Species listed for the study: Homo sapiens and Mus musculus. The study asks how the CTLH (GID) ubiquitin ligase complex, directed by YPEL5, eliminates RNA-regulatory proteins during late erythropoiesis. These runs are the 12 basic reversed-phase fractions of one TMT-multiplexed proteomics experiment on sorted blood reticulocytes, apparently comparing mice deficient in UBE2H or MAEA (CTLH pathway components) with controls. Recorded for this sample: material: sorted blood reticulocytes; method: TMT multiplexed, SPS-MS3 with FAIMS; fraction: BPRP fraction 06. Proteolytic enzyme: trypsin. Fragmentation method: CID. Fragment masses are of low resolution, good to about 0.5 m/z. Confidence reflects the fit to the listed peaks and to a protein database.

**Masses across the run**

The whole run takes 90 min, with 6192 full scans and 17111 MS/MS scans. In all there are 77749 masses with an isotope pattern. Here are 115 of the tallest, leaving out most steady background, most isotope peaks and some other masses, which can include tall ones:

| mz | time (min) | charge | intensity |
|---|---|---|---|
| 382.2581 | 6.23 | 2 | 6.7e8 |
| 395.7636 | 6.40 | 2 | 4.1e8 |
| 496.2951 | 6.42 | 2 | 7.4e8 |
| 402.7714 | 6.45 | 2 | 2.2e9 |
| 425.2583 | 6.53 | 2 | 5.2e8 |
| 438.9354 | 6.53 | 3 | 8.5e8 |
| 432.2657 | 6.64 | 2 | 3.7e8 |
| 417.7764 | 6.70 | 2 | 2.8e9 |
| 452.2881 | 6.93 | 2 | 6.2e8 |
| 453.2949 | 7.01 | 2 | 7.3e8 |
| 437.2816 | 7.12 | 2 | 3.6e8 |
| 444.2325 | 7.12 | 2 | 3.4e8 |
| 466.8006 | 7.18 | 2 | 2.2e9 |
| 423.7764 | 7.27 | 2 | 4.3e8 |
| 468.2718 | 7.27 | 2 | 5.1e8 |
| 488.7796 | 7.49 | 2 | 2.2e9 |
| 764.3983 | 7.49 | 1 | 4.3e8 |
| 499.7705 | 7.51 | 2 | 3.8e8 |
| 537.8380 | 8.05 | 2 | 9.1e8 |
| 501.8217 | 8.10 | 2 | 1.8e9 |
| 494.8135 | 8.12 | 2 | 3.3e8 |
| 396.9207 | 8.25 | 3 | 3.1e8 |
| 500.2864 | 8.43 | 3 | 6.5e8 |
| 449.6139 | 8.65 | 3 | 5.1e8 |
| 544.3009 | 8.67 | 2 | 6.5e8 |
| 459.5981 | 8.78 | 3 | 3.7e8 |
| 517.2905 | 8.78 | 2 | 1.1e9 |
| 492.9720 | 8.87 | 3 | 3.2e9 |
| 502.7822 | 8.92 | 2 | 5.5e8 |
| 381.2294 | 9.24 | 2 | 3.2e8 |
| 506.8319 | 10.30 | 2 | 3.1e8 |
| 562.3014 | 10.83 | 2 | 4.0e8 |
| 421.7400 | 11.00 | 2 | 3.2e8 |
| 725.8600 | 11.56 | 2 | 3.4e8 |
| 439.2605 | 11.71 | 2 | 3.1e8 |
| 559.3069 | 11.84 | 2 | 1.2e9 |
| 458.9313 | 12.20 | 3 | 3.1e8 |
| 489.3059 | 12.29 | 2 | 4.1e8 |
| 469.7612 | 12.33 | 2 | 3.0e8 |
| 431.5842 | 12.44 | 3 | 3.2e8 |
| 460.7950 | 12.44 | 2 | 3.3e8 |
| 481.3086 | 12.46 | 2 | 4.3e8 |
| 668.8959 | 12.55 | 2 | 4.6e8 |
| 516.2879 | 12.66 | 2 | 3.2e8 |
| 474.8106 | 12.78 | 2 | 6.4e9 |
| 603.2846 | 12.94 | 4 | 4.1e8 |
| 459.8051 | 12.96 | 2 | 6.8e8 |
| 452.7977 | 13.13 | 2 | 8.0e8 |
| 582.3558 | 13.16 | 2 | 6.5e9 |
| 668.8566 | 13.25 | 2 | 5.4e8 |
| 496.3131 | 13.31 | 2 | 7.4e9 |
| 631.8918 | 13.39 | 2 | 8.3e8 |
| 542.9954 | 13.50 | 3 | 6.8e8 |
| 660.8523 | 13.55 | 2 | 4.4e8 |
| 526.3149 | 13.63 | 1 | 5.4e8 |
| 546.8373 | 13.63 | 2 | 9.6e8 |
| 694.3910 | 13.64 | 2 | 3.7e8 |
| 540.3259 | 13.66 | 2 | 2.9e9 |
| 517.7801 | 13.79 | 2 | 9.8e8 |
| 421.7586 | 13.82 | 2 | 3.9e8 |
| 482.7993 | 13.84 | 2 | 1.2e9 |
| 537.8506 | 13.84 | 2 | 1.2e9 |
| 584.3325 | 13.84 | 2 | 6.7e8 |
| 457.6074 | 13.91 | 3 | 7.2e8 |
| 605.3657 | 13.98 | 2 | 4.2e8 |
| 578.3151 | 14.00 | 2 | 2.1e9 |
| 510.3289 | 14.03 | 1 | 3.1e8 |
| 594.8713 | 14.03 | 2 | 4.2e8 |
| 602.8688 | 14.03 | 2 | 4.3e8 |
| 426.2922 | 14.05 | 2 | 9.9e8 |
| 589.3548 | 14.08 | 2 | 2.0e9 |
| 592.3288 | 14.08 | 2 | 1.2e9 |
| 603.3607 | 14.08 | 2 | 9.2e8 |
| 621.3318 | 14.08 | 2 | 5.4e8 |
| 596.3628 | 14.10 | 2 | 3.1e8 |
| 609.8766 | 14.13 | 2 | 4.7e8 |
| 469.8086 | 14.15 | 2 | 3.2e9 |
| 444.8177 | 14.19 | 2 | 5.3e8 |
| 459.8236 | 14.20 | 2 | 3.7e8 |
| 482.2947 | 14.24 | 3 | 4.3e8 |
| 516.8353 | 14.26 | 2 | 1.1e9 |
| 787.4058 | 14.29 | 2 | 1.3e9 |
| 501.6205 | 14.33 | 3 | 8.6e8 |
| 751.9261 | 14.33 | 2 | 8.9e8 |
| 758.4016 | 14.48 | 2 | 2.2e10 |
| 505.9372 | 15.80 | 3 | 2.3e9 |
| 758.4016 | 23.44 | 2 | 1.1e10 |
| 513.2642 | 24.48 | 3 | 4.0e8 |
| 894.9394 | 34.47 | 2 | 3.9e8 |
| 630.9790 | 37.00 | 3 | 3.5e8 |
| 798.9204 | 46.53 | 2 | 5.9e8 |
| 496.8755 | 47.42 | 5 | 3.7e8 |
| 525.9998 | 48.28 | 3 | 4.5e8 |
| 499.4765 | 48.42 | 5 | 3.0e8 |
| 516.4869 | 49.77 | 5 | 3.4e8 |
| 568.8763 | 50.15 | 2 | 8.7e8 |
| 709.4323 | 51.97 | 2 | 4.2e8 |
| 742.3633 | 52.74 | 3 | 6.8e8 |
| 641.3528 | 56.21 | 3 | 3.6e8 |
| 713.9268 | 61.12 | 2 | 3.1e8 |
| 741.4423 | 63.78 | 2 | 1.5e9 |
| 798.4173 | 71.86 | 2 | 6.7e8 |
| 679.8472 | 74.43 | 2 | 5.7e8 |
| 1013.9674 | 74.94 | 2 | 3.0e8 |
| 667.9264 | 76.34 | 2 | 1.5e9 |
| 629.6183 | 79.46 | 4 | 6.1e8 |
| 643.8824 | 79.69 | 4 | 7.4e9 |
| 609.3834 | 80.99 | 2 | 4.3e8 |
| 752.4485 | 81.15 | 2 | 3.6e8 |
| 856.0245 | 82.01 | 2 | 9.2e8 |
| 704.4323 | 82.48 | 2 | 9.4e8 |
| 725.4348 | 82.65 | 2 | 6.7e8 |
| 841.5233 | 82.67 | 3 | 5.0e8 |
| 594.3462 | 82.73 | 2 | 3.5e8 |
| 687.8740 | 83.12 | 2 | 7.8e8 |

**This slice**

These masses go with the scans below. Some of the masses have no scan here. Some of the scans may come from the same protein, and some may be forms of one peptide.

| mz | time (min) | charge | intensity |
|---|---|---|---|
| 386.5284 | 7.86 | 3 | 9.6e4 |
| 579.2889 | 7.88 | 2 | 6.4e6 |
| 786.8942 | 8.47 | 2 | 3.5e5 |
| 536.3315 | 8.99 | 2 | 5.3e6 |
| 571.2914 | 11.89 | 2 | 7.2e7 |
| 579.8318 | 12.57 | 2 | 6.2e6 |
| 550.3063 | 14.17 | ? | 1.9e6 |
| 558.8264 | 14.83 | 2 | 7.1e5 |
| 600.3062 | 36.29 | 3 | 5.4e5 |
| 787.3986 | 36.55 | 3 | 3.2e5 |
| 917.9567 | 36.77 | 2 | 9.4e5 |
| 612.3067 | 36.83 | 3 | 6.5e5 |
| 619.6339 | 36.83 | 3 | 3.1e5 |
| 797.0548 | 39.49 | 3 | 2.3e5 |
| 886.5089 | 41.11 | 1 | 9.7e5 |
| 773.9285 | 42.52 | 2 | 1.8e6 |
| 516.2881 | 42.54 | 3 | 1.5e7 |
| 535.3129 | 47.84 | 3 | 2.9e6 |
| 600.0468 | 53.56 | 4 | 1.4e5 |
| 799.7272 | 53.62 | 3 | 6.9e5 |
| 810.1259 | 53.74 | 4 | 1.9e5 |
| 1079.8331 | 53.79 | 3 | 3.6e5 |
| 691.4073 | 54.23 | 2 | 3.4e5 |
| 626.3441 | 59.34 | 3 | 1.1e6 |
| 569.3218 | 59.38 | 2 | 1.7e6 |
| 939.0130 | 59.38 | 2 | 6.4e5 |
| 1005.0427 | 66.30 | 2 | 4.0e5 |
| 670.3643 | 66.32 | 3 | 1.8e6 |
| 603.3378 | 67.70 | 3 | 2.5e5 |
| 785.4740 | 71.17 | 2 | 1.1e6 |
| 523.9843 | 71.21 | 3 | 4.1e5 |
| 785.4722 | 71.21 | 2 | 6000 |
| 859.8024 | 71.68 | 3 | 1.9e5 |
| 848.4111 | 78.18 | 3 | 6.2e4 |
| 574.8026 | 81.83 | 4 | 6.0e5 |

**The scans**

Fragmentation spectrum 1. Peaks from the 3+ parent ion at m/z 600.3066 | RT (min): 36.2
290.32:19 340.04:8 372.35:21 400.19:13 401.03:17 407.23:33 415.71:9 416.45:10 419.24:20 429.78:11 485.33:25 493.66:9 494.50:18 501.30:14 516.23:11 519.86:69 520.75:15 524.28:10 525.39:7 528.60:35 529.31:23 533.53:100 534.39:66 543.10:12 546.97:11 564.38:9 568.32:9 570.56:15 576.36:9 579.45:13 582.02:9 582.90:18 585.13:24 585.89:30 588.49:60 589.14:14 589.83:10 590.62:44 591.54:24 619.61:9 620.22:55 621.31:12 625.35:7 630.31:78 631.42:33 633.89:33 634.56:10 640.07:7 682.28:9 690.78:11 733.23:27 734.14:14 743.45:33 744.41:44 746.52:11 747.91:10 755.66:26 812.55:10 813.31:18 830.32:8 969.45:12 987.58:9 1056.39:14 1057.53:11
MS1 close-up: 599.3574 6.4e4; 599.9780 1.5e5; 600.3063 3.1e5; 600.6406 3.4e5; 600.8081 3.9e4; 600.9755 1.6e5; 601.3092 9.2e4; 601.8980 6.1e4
Candidate: [+229.1629]-AVTELN[-17.0265]EPLSNEDR (prob. 0.75)
Protein: 14-3-3 protein eta (Ywhah, P68510), if the peptide is right
Matched peaks:
mz,ion
290.32,y2
372.35,a2 or b5++
400.19,b2
415.71,y7++
419.24,y3
485.33,b7++
501.30,b3
516.23,y4-NH3
528.60,y9++
533.53,b8++ or y4
585.13,y10++
590.62,b9++
620.22,y5
621.31,y5 M+1
630.31,b4
631.42,b4 M+1
633.89,b10++
690.78,b11++
733.23,y6
734.14,y6 M+1
743.45,b5
755.66,b12++
830.32,y7
969.45,b7
1056.39,y9
1057.53,y9 M+1

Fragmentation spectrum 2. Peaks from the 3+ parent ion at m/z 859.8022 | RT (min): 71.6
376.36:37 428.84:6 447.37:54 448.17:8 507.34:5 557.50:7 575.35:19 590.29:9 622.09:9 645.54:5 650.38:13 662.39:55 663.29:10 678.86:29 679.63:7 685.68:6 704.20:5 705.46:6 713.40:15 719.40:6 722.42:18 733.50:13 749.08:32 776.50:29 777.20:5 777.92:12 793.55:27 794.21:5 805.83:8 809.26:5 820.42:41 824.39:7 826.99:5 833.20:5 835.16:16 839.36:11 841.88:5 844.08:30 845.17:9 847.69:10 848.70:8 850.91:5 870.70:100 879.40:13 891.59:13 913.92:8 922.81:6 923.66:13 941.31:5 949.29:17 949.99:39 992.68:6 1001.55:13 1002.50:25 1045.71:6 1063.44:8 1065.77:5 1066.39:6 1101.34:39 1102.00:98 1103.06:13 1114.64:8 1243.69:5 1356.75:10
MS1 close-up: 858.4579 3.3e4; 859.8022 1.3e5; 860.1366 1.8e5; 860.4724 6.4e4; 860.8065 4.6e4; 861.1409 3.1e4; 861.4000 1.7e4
Candidate: [+229.1629]-AGEFAAPGALELSAATASASQAK[+229.1629] (prob. 0.99)
Protein: DDB1- and CUL4-associated factor 10 (Dcaf10, A2AKB9)
Matched peaks:
mz,ion
376.36,y1
447.37,y2
448.17,y2 M+1
557.50,y3-H2O
575.35,y3
662.39,y4
663.29,y4 M+1
678.86,b12++
705.46,b5
713.40,b13-H2O++
722.42,b13++
733.50,y5
749.08,b14-H2O++
776.50,b6
793.55,b15++
820.42,y6
824.39,y15++
835.16,b16-H2O++
844.08,b16++
870.70,b17-H2O++
879.40,b17++
891.59,y7
992.68,y8
1001.55,b9
1002.50,b20++
1045.71,y9-H2O
1102.00,b22++
1114.64,b10
1243.69,b11
1356.75,b12

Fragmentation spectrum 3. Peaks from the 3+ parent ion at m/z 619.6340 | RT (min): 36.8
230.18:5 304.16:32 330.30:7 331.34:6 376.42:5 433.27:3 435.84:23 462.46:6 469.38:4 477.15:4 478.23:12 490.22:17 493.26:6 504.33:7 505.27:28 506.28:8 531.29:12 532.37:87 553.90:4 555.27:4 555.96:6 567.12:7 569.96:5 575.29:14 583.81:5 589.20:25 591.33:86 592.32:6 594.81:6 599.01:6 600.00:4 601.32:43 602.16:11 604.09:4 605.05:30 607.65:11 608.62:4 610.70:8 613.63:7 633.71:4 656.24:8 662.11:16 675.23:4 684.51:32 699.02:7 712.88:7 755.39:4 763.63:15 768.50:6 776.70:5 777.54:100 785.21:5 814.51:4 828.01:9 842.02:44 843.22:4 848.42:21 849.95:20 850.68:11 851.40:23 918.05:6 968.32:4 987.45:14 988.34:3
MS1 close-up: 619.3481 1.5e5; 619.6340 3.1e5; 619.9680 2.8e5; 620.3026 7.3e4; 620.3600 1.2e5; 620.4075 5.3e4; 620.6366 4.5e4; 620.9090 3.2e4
Candidate: [+229.1629]-METAPIDTSNIEER, carrying a sodium ion in place of a proton (+21.982 Da) at an undetermined site (prob. 0.90)
Protein: Exosome complex component RRP45 (Exosc9, Q9JHI7)
Matched peaks:
mz,ion
304.16,y2
433.27,y3
490.22,b2
493.26,y8++
505.27,b7++
555.96,b8++
591.33,b3
592.32,b3 M+1
633.71,y11++
684.51,y12++
712.88,b11++
777.54,b12++
842.02,b13++
848.42,y7

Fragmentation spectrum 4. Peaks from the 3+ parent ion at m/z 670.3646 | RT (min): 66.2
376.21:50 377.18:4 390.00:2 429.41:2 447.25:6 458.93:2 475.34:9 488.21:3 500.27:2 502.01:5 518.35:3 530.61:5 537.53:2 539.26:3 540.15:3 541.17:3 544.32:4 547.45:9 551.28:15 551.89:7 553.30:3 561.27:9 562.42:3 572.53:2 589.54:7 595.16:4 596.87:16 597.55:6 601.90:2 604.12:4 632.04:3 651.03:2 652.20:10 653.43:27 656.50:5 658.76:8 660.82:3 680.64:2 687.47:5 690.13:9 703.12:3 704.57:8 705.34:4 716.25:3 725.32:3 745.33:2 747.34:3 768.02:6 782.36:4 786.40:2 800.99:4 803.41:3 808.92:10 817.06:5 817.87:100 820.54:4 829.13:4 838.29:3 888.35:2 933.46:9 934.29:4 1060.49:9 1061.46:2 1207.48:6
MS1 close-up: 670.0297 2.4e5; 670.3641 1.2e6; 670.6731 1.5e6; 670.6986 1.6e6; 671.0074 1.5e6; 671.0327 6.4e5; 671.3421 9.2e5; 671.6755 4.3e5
Candidate: [+229.1629]-YSPDQLC[+57.0215]VLDNVK[+229.1629] (prob. 0.99)
Protein: HEAT repeat-containing protein 3 (Heatr3, Q8BQM4)
Matched peaks:
mz,ion
376.21,y1
377.18,y1 M+1
475.34,y2
547.45,b7++
596.87,b8++
653.43,b9++
803.41,b5-NH3
808.92,y12++
817.87,b12++
820.54,b5
933.46,b6
934.29,b6 M+1

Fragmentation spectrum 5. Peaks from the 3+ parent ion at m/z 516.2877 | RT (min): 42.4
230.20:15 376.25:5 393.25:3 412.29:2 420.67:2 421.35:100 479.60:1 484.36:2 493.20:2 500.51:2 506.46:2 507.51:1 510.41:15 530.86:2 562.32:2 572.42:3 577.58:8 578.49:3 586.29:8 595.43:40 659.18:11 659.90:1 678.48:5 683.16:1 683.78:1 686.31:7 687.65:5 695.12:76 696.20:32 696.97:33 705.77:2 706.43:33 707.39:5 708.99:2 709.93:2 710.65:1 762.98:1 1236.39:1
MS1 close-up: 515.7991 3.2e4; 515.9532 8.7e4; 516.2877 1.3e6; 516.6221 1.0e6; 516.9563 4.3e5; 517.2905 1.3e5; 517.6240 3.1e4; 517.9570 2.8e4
Candidate: [+229.1629]-YLAEVASGEK[+229.1629], carrying a sodium ion in place of a proton (+21.982 Da) at an undetermined site (prob. 0.90)
Protein: 14-3-3 protein eta (Ywhah, P68510)
Matched peaks:
mz,ion
376.25,y1
393.25,b1
421.35,y6++
506.46,b2
586.29,b9++
678.48,a4
706.43,b4
707.39,b4 M+1

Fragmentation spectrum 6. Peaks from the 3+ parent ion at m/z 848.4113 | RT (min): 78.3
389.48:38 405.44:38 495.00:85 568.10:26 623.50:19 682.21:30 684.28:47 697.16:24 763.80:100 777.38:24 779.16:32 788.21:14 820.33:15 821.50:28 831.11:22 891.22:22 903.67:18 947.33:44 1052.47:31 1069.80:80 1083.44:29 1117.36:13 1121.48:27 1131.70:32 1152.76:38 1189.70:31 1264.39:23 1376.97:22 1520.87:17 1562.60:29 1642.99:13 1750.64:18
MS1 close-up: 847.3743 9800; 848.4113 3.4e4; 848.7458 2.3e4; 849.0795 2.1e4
Candidate: [+229.1629]-IC[+57.0215]FIPQYQFQSNHMDMVR (prob. 0.90)
Protein: 5-formyltetrahydrofolate cyclo-ligase (Mthfsl, L7N466)
Matched peaks:
mz,ion
405.44,y3
495.00,b6++
697.16,y11++
763.80,b4
821.50,b11++
891.22,y14++
947.33,b13++

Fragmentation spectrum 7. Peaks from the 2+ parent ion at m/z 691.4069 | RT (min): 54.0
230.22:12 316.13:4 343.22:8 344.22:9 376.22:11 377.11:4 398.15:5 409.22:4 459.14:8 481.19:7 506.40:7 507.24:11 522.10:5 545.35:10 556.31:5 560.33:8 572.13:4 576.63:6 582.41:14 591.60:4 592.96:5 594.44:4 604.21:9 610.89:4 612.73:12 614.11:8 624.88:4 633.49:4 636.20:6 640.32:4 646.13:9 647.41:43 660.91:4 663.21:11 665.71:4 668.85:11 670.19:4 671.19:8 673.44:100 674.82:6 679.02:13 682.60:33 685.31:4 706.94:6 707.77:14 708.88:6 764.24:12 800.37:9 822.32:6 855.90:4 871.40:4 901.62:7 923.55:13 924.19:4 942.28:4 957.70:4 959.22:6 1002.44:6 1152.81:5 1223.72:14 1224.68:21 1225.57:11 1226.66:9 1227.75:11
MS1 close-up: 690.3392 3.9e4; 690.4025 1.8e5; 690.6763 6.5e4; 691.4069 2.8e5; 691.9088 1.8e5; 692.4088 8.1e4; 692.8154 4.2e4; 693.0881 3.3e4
Candidate: [+229.1629]-NDLVEALK[+229.1629] with a sodium ion in place of a proton (+21.982 Da) (unlocalised) (prob. 0.40)
Protein: F-actin-capping protein subunit beta (CAPZB, P47756, Homo sapiens), if the peptide is right
Matched peaks:
mz,ion
316.13,a1
344.22,b1
376.22,y1
377.11,y1 M+1
459.14,b2
560.33,y3
572.13,b3
671.19,b4
682.60,p-H2O++
822.32,b5
923.55,y6

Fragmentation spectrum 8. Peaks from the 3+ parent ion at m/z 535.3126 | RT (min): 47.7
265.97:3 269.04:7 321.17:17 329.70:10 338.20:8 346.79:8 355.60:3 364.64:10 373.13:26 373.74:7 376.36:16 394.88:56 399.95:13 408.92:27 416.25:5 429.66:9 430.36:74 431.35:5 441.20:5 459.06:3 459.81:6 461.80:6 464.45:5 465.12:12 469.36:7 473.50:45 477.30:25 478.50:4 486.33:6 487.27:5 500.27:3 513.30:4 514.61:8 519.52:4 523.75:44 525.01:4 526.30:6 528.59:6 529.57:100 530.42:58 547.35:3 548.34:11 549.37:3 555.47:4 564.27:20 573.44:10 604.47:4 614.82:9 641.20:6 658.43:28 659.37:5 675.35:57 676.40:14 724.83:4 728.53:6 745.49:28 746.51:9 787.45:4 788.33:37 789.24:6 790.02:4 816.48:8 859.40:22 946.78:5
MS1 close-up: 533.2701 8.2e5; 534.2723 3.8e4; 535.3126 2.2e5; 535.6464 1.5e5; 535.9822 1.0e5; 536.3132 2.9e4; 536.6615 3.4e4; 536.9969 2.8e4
Candidate: unknown

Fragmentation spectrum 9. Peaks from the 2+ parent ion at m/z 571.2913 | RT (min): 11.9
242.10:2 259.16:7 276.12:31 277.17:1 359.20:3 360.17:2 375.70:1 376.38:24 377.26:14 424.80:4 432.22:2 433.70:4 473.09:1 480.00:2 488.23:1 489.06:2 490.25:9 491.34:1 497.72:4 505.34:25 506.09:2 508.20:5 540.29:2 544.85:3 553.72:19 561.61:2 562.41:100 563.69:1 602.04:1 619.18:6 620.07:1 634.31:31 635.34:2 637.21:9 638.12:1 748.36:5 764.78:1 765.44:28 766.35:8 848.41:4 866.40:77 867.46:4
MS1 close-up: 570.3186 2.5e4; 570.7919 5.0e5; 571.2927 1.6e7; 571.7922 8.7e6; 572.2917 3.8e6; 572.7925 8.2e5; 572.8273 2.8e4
Candidate: FQTMEEK[+229.1629] (prob. 0.99)
Protein: Large ribosomal subunit protein uL3 (Rpl3, P27659)
Matched peaks:
mz,ion
259.16,b2-NH3
276.12,b2
376.38,y1
424.80,y5-H2O++
433.70,y5++
490.25,b4-H2O
491.34,b4-H2O M+1
497.72,y6++
505.34,y2
508.20,b4
562.41,p-H2O++
619.18,b5-H2O
620.07,b5-H2O M+1
634.31,y3
635.34,y3 M+1
637.21,b5
638.12,b5 M+1
765.44,y4
766.35,b6
848.41,y5-H2O
866.40,y5
867.46,y5 M+1

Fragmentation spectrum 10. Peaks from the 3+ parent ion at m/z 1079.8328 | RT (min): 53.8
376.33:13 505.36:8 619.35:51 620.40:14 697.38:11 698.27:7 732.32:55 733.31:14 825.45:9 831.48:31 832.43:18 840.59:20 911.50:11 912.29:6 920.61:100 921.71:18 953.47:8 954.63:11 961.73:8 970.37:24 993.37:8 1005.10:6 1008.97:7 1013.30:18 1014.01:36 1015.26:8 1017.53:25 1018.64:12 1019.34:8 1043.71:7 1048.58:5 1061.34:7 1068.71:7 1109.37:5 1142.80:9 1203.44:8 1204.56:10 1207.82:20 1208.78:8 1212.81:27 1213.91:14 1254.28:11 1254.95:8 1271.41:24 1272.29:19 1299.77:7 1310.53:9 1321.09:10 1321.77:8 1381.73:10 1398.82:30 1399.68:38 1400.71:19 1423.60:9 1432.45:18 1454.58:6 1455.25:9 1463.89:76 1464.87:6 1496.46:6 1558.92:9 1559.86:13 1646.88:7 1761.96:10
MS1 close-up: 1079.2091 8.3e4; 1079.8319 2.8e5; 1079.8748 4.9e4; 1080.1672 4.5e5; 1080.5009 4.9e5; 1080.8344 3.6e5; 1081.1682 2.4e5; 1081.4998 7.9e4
Candidate: QLAPGMVQQMQSVC[+57.0215]SDC[+57.0215]NGEGEVINEK[+229.1629] (prob. 0.99)
Protein: DnaJ homolog subfamily A member 2 (Dnaja2, Q9QYJ0)
Matched peaks:
mz,ion
376.33,y1
505.36,y2
619.35,y3
620.40,y3 M+1
697.38,b7
732.32,y4
733.31,y4 M+1
825.45,b8
831.48,y5
832.43,y5 M+1
840.59,y13++
911.50,y14-H2O++
920.61,y14++
953.47,b9
970.37,y15++
1008.97,b18-H2O++
1013.30,y16++
1017.53,y7
1018.64,y7 M+1
1068.71,y17-H2O++
1142.80,y18++
1203.44,y9
1212.81,b11
1213.91,b11 M+1
1271.41,y20++
1310.53,b24++
1321.09,y21++
1398.82,b13
1558.92,b14

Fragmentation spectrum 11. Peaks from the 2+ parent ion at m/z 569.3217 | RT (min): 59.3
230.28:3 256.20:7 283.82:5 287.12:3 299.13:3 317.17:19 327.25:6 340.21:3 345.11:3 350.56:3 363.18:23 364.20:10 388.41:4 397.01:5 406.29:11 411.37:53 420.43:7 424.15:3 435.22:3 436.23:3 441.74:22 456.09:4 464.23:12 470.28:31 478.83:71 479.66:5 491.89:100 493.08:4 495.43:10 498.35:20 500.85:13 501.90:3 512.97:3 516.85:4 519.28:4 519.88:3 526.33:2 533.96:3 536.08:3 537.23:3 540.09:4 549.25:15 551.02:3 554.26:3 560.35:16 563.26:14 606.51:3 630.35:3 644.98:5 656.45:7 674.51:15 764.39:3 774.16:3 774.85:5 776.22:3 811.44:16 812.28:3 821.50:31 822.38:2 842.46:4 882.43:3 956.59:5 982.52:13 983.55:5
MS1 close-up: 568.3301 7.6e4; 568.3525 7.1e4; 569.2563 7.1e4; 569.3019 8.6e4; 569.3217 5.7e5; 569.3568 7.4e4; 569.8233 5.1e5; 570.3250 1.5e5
Candidate: not identified

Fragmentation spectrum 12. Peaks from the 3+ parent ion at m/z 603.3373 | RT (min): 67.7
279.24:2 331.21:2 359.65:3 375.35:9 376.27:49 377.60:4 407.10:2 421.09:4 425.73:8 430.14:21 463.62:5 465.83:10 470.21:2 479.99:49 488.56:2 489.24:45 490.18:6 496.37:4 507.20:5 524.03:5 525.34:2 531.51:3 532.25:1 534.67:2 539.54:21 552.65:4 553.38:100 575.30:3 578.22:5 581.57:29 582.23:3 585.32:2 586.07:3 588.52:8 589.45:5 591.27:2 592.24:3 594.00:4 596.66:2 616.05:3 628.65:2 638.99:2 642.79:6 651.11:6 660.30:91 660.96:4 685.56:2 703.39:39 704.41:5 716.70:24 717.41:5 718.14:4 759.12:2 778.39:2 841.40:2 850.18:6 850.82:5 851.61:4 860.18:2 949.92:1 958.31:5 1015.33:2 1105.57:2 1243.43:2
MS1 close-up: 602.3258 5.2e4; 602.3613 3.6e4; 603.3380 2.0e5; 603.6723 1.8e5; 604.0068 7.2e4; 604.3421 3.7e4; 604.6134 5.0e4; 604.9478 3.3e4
Candidate: [+229.1629]-EHFSEVFVDLK[+229.1629] (prob. 0.99)
Protein: 5'-3' exoribonuclease 1 (Xrn1, P97789)
Matched peaks:
mz,ion
331.21,a1
376.27,y1
425.73,y5++
430.14,b5++
479.99,b6++
489.24,y2
490.18,y2 M+1
496.37,b2
539.54,y7++
553.38,b7++
660.30,b9++
703.39,y4
704.41,y4 M+1
958.31,b6
1105.57,b7

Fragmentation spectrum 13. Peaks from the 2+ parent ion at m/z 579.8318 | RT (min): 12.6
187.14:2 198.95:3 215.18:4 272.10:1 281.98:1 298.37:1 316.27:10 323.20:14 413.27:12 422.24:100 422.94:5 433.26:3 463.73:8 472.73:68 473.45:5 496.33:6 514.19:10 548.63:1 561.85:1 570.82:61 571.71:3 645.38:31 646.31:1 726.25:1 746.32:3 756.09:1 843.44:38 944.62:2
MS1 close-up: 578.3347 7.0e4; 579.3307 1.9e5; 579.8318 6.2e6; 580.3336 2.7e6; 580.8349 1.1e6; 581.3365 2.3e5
Candidate: TLTPTPDGK[+229.1629] (prob. 0.99)
Protein: Rho guanine nucleotide exchange factor 1 (Arhgef1, Q61210)
Matched peaks:
mz,ion
187.14,a2
215.18,b2
316.27,b3
323.20,y4++
413.27,b4
422.24,y6++
433.26,y2
463.73,y7-H2O++
472.73,y7++
496.33,b5-H2O
514.19,b5
570.82,p-H2O++
645.38,y4
646.31,y4 M+1
746.32,y5
843.44,y6
944.62,y7

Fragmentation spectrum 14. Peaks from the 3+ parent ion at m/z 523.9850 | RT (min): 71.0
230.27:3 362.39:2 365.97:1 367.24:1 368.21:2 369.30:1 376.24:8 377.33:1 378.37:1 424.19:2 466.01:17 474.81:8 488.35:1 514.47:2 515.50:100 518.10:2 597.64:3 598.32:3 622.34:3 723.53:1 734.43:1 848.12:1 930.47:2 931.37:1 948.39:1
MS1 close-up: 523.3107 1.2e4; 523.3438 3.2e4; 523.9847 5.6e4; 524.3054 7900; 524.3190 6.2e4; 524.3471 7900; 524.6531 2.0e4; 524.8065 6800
Candidate: [+229.1629]-GYGAGVITVFK[+229.1629] (prob. 0.90)
Protein: ADP-ribosylhydrolase ARH3 (Adprs, Q8CG72)
Matched peaks:
mz,ion
376.24,y1
377.33,y1 M+1
424.19,b7++
466.01,b8-H2O++
474.81,b8++
515.50,b9-H2O++
597.64,b10++
622.34,y3

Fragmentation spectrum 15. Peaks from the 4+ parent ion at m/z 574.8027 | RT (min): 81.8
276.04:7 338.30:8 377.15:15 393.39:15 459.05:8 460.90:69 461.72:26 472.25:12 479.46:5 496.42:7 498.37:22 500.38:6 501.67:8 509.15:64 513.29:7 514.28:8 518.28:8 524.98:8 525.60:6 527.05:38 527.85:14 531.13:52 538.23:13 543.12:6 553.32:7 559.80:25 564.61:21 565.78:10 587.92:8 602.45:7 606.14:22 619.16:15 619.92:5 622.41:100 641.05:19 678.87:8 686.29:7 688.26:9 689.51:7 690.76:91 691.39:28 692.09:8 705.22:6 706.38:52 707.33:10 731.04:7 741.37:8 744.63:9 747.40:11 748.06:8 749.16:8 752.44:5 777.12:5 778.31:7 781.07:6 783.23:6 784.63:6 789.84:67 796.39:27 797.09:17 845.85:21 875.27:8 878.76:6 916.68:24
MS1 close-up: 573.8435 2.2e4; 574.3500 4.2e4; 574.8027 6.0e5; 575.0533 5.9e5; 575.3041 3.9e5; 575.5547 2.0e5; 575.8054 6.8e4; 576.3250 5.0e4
Candidate: [+229.1629]-ELFSPLHALNFGIGGDTTR and a sodium ion in place of a proton (+21.982 Da), position not fixed by the fragments (prob. 0.90)
Protein: Platelet-activating factor acetylhydrolase IB subunit alpha2 (Pafah1b2, Q61206)
Matched peaks:
mz,ion
276.04,y2
377.15,y3
460.90,y13+++
472.25,b2
514.28,y4
531.13,y15+++
622.41,y12++
688.26,b4-H2O
690.76,y13++
706.38,b4
707.33,b4 M+1
741.37,y7
747.40,y14++
778.31,b12++
796.39,y15++

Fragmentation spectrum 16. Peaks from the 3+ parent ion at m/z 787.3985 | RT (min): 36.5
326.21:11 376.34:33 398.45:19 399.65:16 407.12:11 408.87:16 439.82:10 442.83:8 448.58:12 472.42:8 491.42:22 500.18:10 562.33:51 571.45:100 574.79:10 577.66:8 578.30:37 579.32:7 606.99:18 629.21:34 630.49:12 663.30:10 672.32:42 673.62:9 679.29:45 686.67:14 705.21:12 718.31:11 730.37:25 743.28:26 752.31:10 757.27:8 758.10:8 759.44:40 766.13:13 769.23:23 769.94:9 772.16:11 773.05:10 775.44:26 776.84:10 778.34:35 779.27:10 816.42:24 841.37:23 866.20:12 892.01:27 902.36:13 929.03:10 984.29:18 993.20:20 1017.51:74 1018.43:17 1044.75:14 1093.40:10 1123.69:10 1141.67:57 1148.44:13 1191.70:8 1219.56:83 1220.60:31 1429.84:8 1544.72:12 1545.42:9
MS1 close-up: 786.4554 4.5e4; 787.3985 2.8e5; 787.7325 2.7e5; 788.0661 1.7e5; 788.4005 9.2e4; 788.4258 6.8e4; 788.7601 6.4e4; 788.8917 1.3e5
Candidate: [+229.1629]-ENGVTTADMAPLDHTSDK[+229.1629] (prob. 0.99)
Protein: Ubiquitin carboxyl-terminal hydrolase 47 (Usp47, Q8BY87)
Matched peaks:
mz,ion
376.34,y1
408.87,y5++
491.42,y2
571.45,y8++
574.79,b9++
578.30,y3
579.32,y3 M+1
606.99,y9++
629.21,b4
672.32,y10++
679.29,y4
730.37,b5
816.42,y5
841.37,b14++
892.01,b15++
902.36,b7
1017.51,b8
1018.43,b8 M+1
1044.75,y7
1141.67,y8
1148.44,b9
1191.70,a10
1219.56,b10
1220.60,b10 M+1
1429.84,b12
1544.72,b13

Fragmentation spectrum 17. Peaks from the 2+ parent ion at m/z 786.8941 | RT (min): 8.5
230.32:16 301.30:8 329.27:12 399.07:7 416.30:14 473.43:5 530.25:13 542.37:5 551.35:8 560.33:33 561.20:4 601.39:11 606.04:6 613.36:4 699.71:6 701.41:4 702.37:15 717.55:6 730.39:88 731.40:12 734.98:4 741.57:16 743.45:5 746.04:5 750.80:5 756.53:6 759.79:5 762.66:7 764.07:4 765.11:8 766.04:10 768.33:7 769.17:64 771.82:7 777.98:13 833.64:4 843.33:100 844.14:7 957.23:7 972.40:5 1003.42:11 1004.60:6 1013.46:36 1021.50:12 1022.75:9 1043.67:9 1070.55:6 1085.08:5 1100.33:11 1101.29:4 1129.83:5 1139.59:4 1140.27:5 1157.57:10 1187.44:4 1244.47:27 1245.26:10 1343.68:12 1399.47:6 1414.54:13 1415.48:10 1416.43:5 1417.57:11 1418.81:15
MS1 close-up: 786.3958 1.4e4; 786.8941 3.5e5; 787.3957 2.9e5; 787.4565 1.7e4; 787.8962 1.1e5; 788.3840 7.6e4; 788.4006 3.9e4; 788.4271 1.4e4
Candidate: [+229.1629]-VGSGAEPGEGSPGSR (prob. 0.99)
Protein: Protein FAM193B (Fam193b, Q3U2K0)
Matched peaks:
mz,ion
329.27,b1
416.30,y4
473.43,b3
530.25,b4
560.33,y6
561.20,y6 M+1
601.39,b5
702.37,a6
730.39,b6
731.40,b6 M+1
777.98,p-H2O++
843.33,y9
844.14,y9 M+1
972.40,y10
1013.46,b9
1043.67,y11
1070.55,b10
1139.59,b11-H2O
1157.57,b11
1187.44,y13
1244.47,y14

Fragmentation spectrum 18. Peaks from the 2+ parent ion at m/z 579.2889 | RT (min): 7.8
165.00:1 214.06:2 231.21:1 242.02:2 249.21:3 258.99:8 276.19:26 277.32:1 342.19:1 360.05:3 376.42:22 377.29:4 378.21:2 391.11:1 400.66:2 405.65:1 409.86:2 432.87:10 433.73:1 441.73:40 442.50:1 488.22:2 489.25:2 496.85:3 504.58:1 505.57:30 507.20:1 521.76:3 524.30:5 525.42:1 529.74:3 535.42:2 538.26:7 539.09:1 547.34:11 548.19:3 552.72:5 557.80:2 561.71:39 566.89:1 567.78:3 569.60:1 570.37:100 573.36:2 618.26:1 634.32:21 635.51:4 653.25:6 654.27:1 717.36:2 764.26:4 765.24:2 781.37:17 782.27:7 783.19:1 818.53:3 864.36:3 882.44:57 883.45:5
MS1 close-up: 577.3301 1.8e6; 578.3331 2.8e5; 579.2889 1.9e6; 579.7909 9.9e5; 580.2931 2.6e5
Relative to scan 9, the neutral mass is about 16.00 Da heavier. Recurring here: scan 9's b2, y1, y2 and y3. Moved by the same mass, divided by the ion's charge: that scan's b4 to 524.30, b5 to 653.25, y4 to 781.37, y5 to 882.44, y5++ to 441.73.
Candidate: FQTM[+15.9949]EEK[+229.1629] (prob. 0.99)
Protein: Large ribosomal subunit protein uL3 (Rpl3, P27659)
Matched peaks:
mz,ion
258.99,b2-NH3
276.19,b2
360.05,b3-NH3
376.42,y1
432.87,y5-H2O++
441.73,y5++
488.22,y2-NH3
505.57,y2
524.30,b4
525.42,b4 M+1
570.37,p-H2O++
634.32,y3
635.51,y3 M+1
653.25,b5
654.27,b5 M+1
781.37,y4
864.36,y5-H2O
882.44,y5
883.45,y5 M+1

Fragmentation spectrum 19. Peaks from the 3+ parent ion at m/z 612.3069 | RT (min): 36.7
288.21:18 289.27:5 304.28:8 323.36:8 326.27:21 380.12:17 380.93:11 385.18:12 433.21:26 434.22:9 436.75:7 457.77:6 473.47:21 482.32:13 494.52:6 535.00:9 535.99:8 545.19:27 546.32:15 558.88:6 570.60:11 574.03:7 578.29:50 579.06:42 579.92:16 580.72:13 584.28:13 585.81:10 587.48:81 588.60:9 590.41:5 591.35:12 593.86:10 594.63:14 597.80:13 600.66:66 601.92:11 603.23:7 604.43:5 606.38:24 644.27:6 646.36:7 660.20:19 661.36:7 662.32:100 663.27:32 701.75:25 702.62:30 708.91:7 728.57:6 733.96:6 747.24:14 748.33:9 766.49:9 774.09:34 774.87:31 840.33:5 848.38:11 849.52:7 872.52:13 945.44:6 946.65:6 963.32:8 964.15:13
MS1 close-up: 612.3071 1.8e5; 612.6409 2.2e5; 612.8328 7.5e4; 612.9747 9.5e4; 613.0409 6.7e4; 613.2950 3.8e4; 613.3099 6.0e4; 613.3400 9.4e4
Relative to scan 3, this peptide measures about 21.98 Da lighter. The peaks in common include scan 3's b3, y2, y3 and y7. Moved by the same mass, divided by the ion's charge: that scan's b11++ to 701.75, b12++ to 766.49, y8++ to 482.32.
Candidate: [+229.1629]-METAPIDTSNIEER (prob. 0.99)
Protein: Exosome complex component RRP45 (Exosc9, Q9JHI7)
Matched peaks:
mz,ion
304.28,y2
433.21,y3
434.22,y3 M+1
482.32,y8++
546.32,y4
578.29,y10-H2O++
587.48,y10++
591.35,b3
606.38,p-H2O+++
644.27,b4-H2O
660.20,y5
661.36,y5 M+1
662.32,b4
663.27,b4 M+1
701.75,b11++
747.24,y6
766.49,b12++
848.38,y7
849.52,y7 M+1
872.52,b6
945.44,y8-H2O
963.32,y8

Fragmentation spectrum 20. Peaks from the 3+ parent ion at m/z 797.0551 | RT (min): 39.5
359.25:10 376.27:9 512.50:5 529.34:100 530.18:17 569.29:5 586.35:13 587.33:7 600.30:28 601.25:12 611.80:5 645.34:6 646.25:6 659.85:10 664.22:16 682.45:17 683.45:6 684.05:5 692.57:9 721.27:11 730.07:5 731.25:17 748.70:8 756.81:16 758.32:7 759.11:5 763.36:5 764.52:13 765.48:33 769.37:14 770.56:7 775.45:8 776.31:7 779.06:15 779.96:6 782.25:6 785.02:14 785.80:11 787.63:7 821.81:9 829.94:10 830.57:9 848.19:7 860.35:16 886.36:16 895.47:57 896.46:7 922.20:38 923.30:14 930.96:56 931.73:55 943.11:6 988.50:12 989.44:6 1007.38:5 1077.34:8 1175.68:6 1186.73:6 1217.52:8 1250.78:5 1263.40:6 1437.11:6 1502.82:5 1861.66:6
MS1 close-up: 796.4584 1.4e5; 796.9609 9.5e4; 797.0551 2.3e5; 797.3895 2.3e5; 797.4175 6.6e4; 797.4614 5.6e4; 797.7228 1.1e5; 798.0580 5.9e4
Candidate: [+229.1629]-EPLLSSSENGTGGAEMAPADAR (prob. 0.99)
Protein: Rho guanine nucleotide exchange factor 1 (Arhgef1, Q61210)
Matched peaks:
mz,ion
359.25,b1
529.34,y5
530.18,y5 M+1
569.29,b3
600.30,y6
601.25,y6 M+1
682.45,b4
683.45,b4 M+1
692.57,b12-H2O++
721.27,b13-H2O++ or b13-NH3++
730.07,b13++
731.25,y7
756.81,b14-H2O++ or b14-NH3++
758.32,y16-H2O++
765.48,b14++
769.37,b5
770.56,b5 M+1
829.94,b15++
860.35,y8
886.36,b16-H2O++
895.47,b16++
922.20,b17-H2O++
930.96,b17++
988.50,y10
989.44,y10 M+1
1186.73,b9

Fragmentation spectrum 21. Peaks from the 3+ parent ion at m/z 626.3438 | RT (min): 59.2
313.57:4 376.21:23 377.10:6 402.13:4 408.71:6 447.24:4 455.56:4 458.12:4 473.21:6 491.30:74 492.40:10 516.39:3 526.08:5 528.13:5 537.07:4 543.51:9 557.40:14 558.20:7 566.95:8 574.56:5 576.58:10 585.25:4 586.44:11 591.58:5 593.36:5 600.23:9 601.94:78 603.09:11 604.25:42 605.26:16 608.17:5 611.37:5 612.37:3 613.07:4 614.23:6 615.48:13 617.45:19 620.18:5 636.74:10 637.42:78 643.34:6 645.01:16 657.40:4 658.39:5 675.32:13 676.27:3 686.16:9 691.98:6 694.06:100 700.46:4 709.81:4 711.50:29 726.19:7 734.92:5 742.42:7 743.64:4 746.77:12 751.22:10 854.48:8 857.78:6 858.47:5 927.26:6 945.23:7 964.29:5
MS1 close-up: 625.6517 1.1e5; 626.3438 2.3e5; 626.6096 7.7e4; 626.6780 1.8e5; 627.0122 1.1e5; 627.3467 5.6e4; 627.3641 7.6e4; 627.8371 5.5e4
Candidate: [+229.1629]-GQENSLSWAALDK[+229.1629] (prob. 0.99)
Protein: 5'-3' exoribonuclease 1 (Xrn1, P97789)
Matched peaks:
mz,ion
376.21,y1
377.10,y1 M+1
491.30,y2
492.40,y2 M+1
557.40,b8-H2O++
566.95,y8++
586.44,y3-H2O
601.94,b9++
604.25,y3
605.26,y3 M+1
637.42,b10++
657.40,y4-H2O
675.32,y4
676.27,y4 M+1
694.06,b11++
751.22,b12++
858.47,b6

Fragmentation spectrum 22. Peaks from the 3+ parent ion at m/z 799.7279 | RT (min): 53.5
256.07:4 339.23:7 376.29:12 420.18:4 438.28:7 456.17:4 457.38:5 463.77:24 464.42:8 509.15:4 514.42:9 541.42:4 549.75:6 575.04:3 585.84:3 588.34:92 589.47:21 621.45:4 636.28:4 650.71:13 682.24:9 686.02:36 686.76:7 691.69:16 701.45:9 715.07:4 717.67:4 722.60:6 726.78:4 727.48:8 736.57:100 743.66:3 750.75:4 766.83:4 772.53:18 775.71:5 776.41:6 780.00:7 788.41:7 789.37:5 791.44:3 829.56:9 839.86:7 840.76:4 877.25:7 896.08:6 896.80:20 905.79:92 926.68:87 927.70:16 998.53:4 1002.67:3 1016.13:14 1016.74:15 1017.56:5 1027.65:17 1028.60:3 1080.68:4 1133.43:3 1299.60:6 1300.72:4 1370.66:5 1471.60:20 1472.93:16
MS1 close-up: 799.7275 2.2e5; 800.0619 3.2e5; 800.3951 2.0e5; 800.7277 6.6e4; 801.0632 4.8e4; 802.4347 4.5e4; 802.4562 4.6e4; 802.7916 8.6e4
Candidate: [+229.1629]-GSM[+15.9949]TM[+15.9949]SC[+57.0215]PWATPQLPDK[+229.1629] (prob. 0.99)
Protein: Monofunctional C1-tetrahydrofolate synthase, mitochondrial (Mthfd1l, Q3V3R1)
Matched peaks:
mz,ion
376.29,y1
463.77,y6++
514.42,y7++
549.75,y8++
588.34,y3
589.47,y3 M+1
650.71,b9++
686.02,b10++
691.69,y10++
701.45,y4
727.48,b11-H2O++
736.57,b11++
829.56,y5
839.86,b13-H2O++
905.79,b14++
926.68,y6
927.70,y6 M+1
1027.65,y7
1028.60,y7 M+1
1080.68,y8-H2O
1299.60,b9
1300.72,b9 M+1
1370.66,b10
1471.60,b11

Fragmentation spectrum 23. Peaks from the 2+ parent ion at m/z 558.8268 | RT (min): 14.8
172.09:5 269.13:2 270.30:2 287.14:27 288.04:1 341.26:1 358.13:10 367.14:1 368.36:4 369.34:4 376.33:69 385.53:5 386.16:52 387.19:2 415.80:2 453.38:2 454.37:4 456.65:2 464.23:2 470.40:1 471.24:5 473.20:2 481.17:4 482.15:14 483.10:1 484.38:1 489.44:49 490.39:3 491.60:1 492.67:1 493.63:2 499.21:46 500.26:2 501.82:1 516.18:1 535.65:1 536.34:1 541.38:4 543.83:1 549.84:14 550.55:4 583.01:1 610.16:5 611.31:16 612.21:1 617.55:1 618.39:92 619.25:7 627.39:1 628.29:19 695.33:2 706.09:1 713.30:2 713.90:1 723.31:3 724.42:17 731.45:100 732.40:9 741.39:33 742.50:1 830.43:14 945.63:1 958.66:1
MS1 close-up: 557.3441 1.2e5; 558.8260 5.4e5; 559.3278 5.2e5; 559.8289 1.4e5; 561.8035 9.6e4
Candidate: NGDVIELK[+229.1629] (prob. 0.99)
Protein: Tyrosine-protein phosphatase non-receptor type 11 (Ptpn11, P35235)
Matched peaks:
mz,ion
172.09,b2
269.13,b3-H2O
287.14,b3
358.13,a4 or y1-H2O
376.33,y1
386.16,b4
387.19,b4 M+1
415.80,y5++
481.17,b5-H2O
482.15,b5-NH3
483.10,b5-NH3 M+1
489.44,y2
490.39,y2 M+1
499.21,b5
500.26,b5 M+1
549.84,p-H2O++
610.16,b6-H2O
611.31,b6-NH3
612.21,b6-NH3 M+1
618.39,y3
619.25,y3 M+1
628.29,b6
723.31,b7-H2O
724.42,b7-NH3
731.45,y4
732.40,y4 M+1
741.39,b7
742.50,b7 M+1
830.43,y5

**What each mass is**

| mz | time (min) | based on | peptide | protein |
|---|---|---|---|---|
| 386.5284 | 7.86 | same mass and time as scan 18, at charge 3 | FQTM[+15.9949]EEK[+229.1629] | Rpl3 |
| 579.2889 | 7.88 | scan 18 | FQTM[+15.9949]EEK[+229.1629] | Rpl3 |
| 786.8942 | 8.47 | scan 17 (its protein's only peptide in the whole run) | [+229.1629]-VGSGAEPGEGSPGSR | Fam193b (rests on one peptide) |
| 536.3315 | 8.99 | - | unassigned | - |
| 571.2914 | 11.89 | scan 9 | FQTMEEK[+229.1629] | Rpl3 |
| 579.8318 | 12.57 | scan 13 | TLTPTPDGK[+229.1629] | Arhgef1 |
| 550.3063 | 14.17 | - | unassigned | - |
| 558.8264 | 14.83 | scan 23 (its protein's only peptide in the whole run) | NGDVIELK[+229.1629] | Ptpn11 (rests on one peptide) |
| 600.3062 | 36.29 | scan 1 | [+229.1629]-AVTELN[-17.0265]EPLSNEDR (uncertain) | Ywhah, if the peptide is right |
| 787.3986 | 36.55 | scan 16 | [+229.1629]-ENGVTTADMAPLDHTSDK[+229.1629] | Usp47 |
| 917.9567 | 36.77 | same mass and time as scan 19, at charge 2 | [+229.1629]-METAPIDTSNIEER | Exosc9 |
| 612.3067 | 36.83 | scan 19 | [+229.1629]-METAPIDTSNIEER | Exosc9 |
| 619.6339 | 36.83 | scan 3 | [+229.1629]-METAPIDTSNIEER plus a sodium ion in place of a proton (+21.982 Da), site not determined | Exosc9 |
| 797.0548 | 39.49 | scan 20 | [+229.1629]-EPLLSSSENGTGGAEMAPADAR | Arhgef1 |
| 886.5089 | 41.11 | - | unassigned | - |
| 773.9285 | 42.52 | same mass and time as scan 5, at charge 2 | [+229.1629]-YLAEVASGEK[+229.1629], carrying a sodium ion in place of a proton (+21.982 Da) at an undetermined site | Ywhah |
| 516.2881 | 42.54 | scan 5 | [+229.1629]-YLAEVASGEK[+229.1629] with a sodium ion in place of a proton (+21.982 Da) (unlocalised) | Ywhah |
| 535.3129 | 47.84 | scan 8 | unassigned | - |
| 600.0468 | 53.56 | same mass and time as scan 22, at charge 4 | [+229.1629]-GSM[+15.9949]TM[+15.9949]SC[+57.0215]PWATPQLPDK[+229.1629] | Mthfd1l |
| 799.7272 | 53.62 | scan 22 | [+229.1629]-GSM[+15.9949]TM[+15.9949]SC[+57.0215]PWATPQLPDK[+229.1629] | Mthfd1l |
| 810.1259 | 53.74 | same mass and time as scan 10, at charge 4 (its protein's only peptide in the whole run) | QLAPGMVQQMQSVC[+57.0215]SDC[+57.0215]NGEGEVINEK[+229.1629] | Dnaja2 (rests on one peptide) |
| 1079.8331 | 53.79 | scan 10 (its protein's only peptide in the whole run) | QLAPGMVQQMQSVC[+57.0215]SDC[+57.0215]NGEGEVINEK[+229.1629] | Dnaja2 (rests on one peptide) |
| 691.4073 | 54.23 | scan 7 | [+229.1629]-NDLVEALK[+229.1629] plus a sodium ion in place of a proton (+21.982 Da), site not determined (only a guess) | CAPZB, if the peptide is right |
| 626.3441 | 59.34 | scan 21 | [+229.1629]-GQENSLSWAALDK[+229.1629] | Xrn1 |
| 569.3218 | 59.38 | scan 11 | unassigned | - |
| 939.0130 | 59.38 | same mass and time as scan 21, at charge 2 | [+229.1629]-GQENSLSWAALDK[+229.1629] | Xrn1 |
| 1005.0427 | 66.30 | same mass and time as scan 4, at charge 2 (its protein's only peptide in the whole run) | [+229.1629]-YSPDQLC[+57.0215]VLDNVK[+229.1629] | Heatr3 (rests on one peptide) |
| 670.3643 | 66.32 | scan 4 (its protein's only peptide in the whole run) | [+229.1629]-YSPDQLC[+57.0215]VLDNVK[+229.1629] | Heatr3 (rests on one peptide) |
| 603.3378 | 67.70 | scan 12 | [+229.1629]-EHFSEVFVDLK[+229.1629] | Xrn1 |
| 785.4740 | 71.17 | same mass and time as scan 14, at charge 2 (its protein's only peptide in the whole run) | [+229.1629]-GYGAGVITVFK[+229.1629] | Adprs (rests on one peptide) |
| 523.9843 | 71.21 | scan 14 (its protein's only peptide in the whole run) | [+229.1629]-GYGAGVITVFK[+229.1629] | Adprs (rests on one peptide) |
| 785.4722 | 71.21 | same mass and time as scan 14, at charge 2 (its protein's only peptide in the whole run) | [+229.1629]-GYGAGVITVFK[+229.1629] | Adprs (rests on one peptide) |
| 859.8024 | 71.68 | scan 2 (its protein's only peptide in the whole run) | [+229.1629]-AGEFAAPGALELSAATASASQAK[+229.1629] | Dcaf10 (rests on one peptide) |
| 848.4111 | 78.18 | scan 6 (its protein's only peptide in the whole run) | [+229.1629]-IC[+57.0215]FIPQYQFQSNHMDMVR | Mthfsl (rests on one peptide) |
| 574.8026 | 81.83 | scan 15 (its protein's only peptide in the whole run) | [+229.1629]-ELFSPLHALNFGIGGDTTR, carrying a sodium ion in place of a proton (+21.982 Da) at an undetermined site | Pafah1b2 (rests on one peptide) |

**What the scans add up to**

- Scans 12 and 21: 2 peptides of 5'-3' exoribonuclease 1 (Xrn1, P97789). These scans cover residues 349-359 and 392-404 of its 1719 residues.
- Scans 13 and 20: 2 peptides of Rho guanine nucleotide exchange factor 1 (Arhgef1, Q61210). These scans cover residues 692-700 and 781-802 of its 920 residues.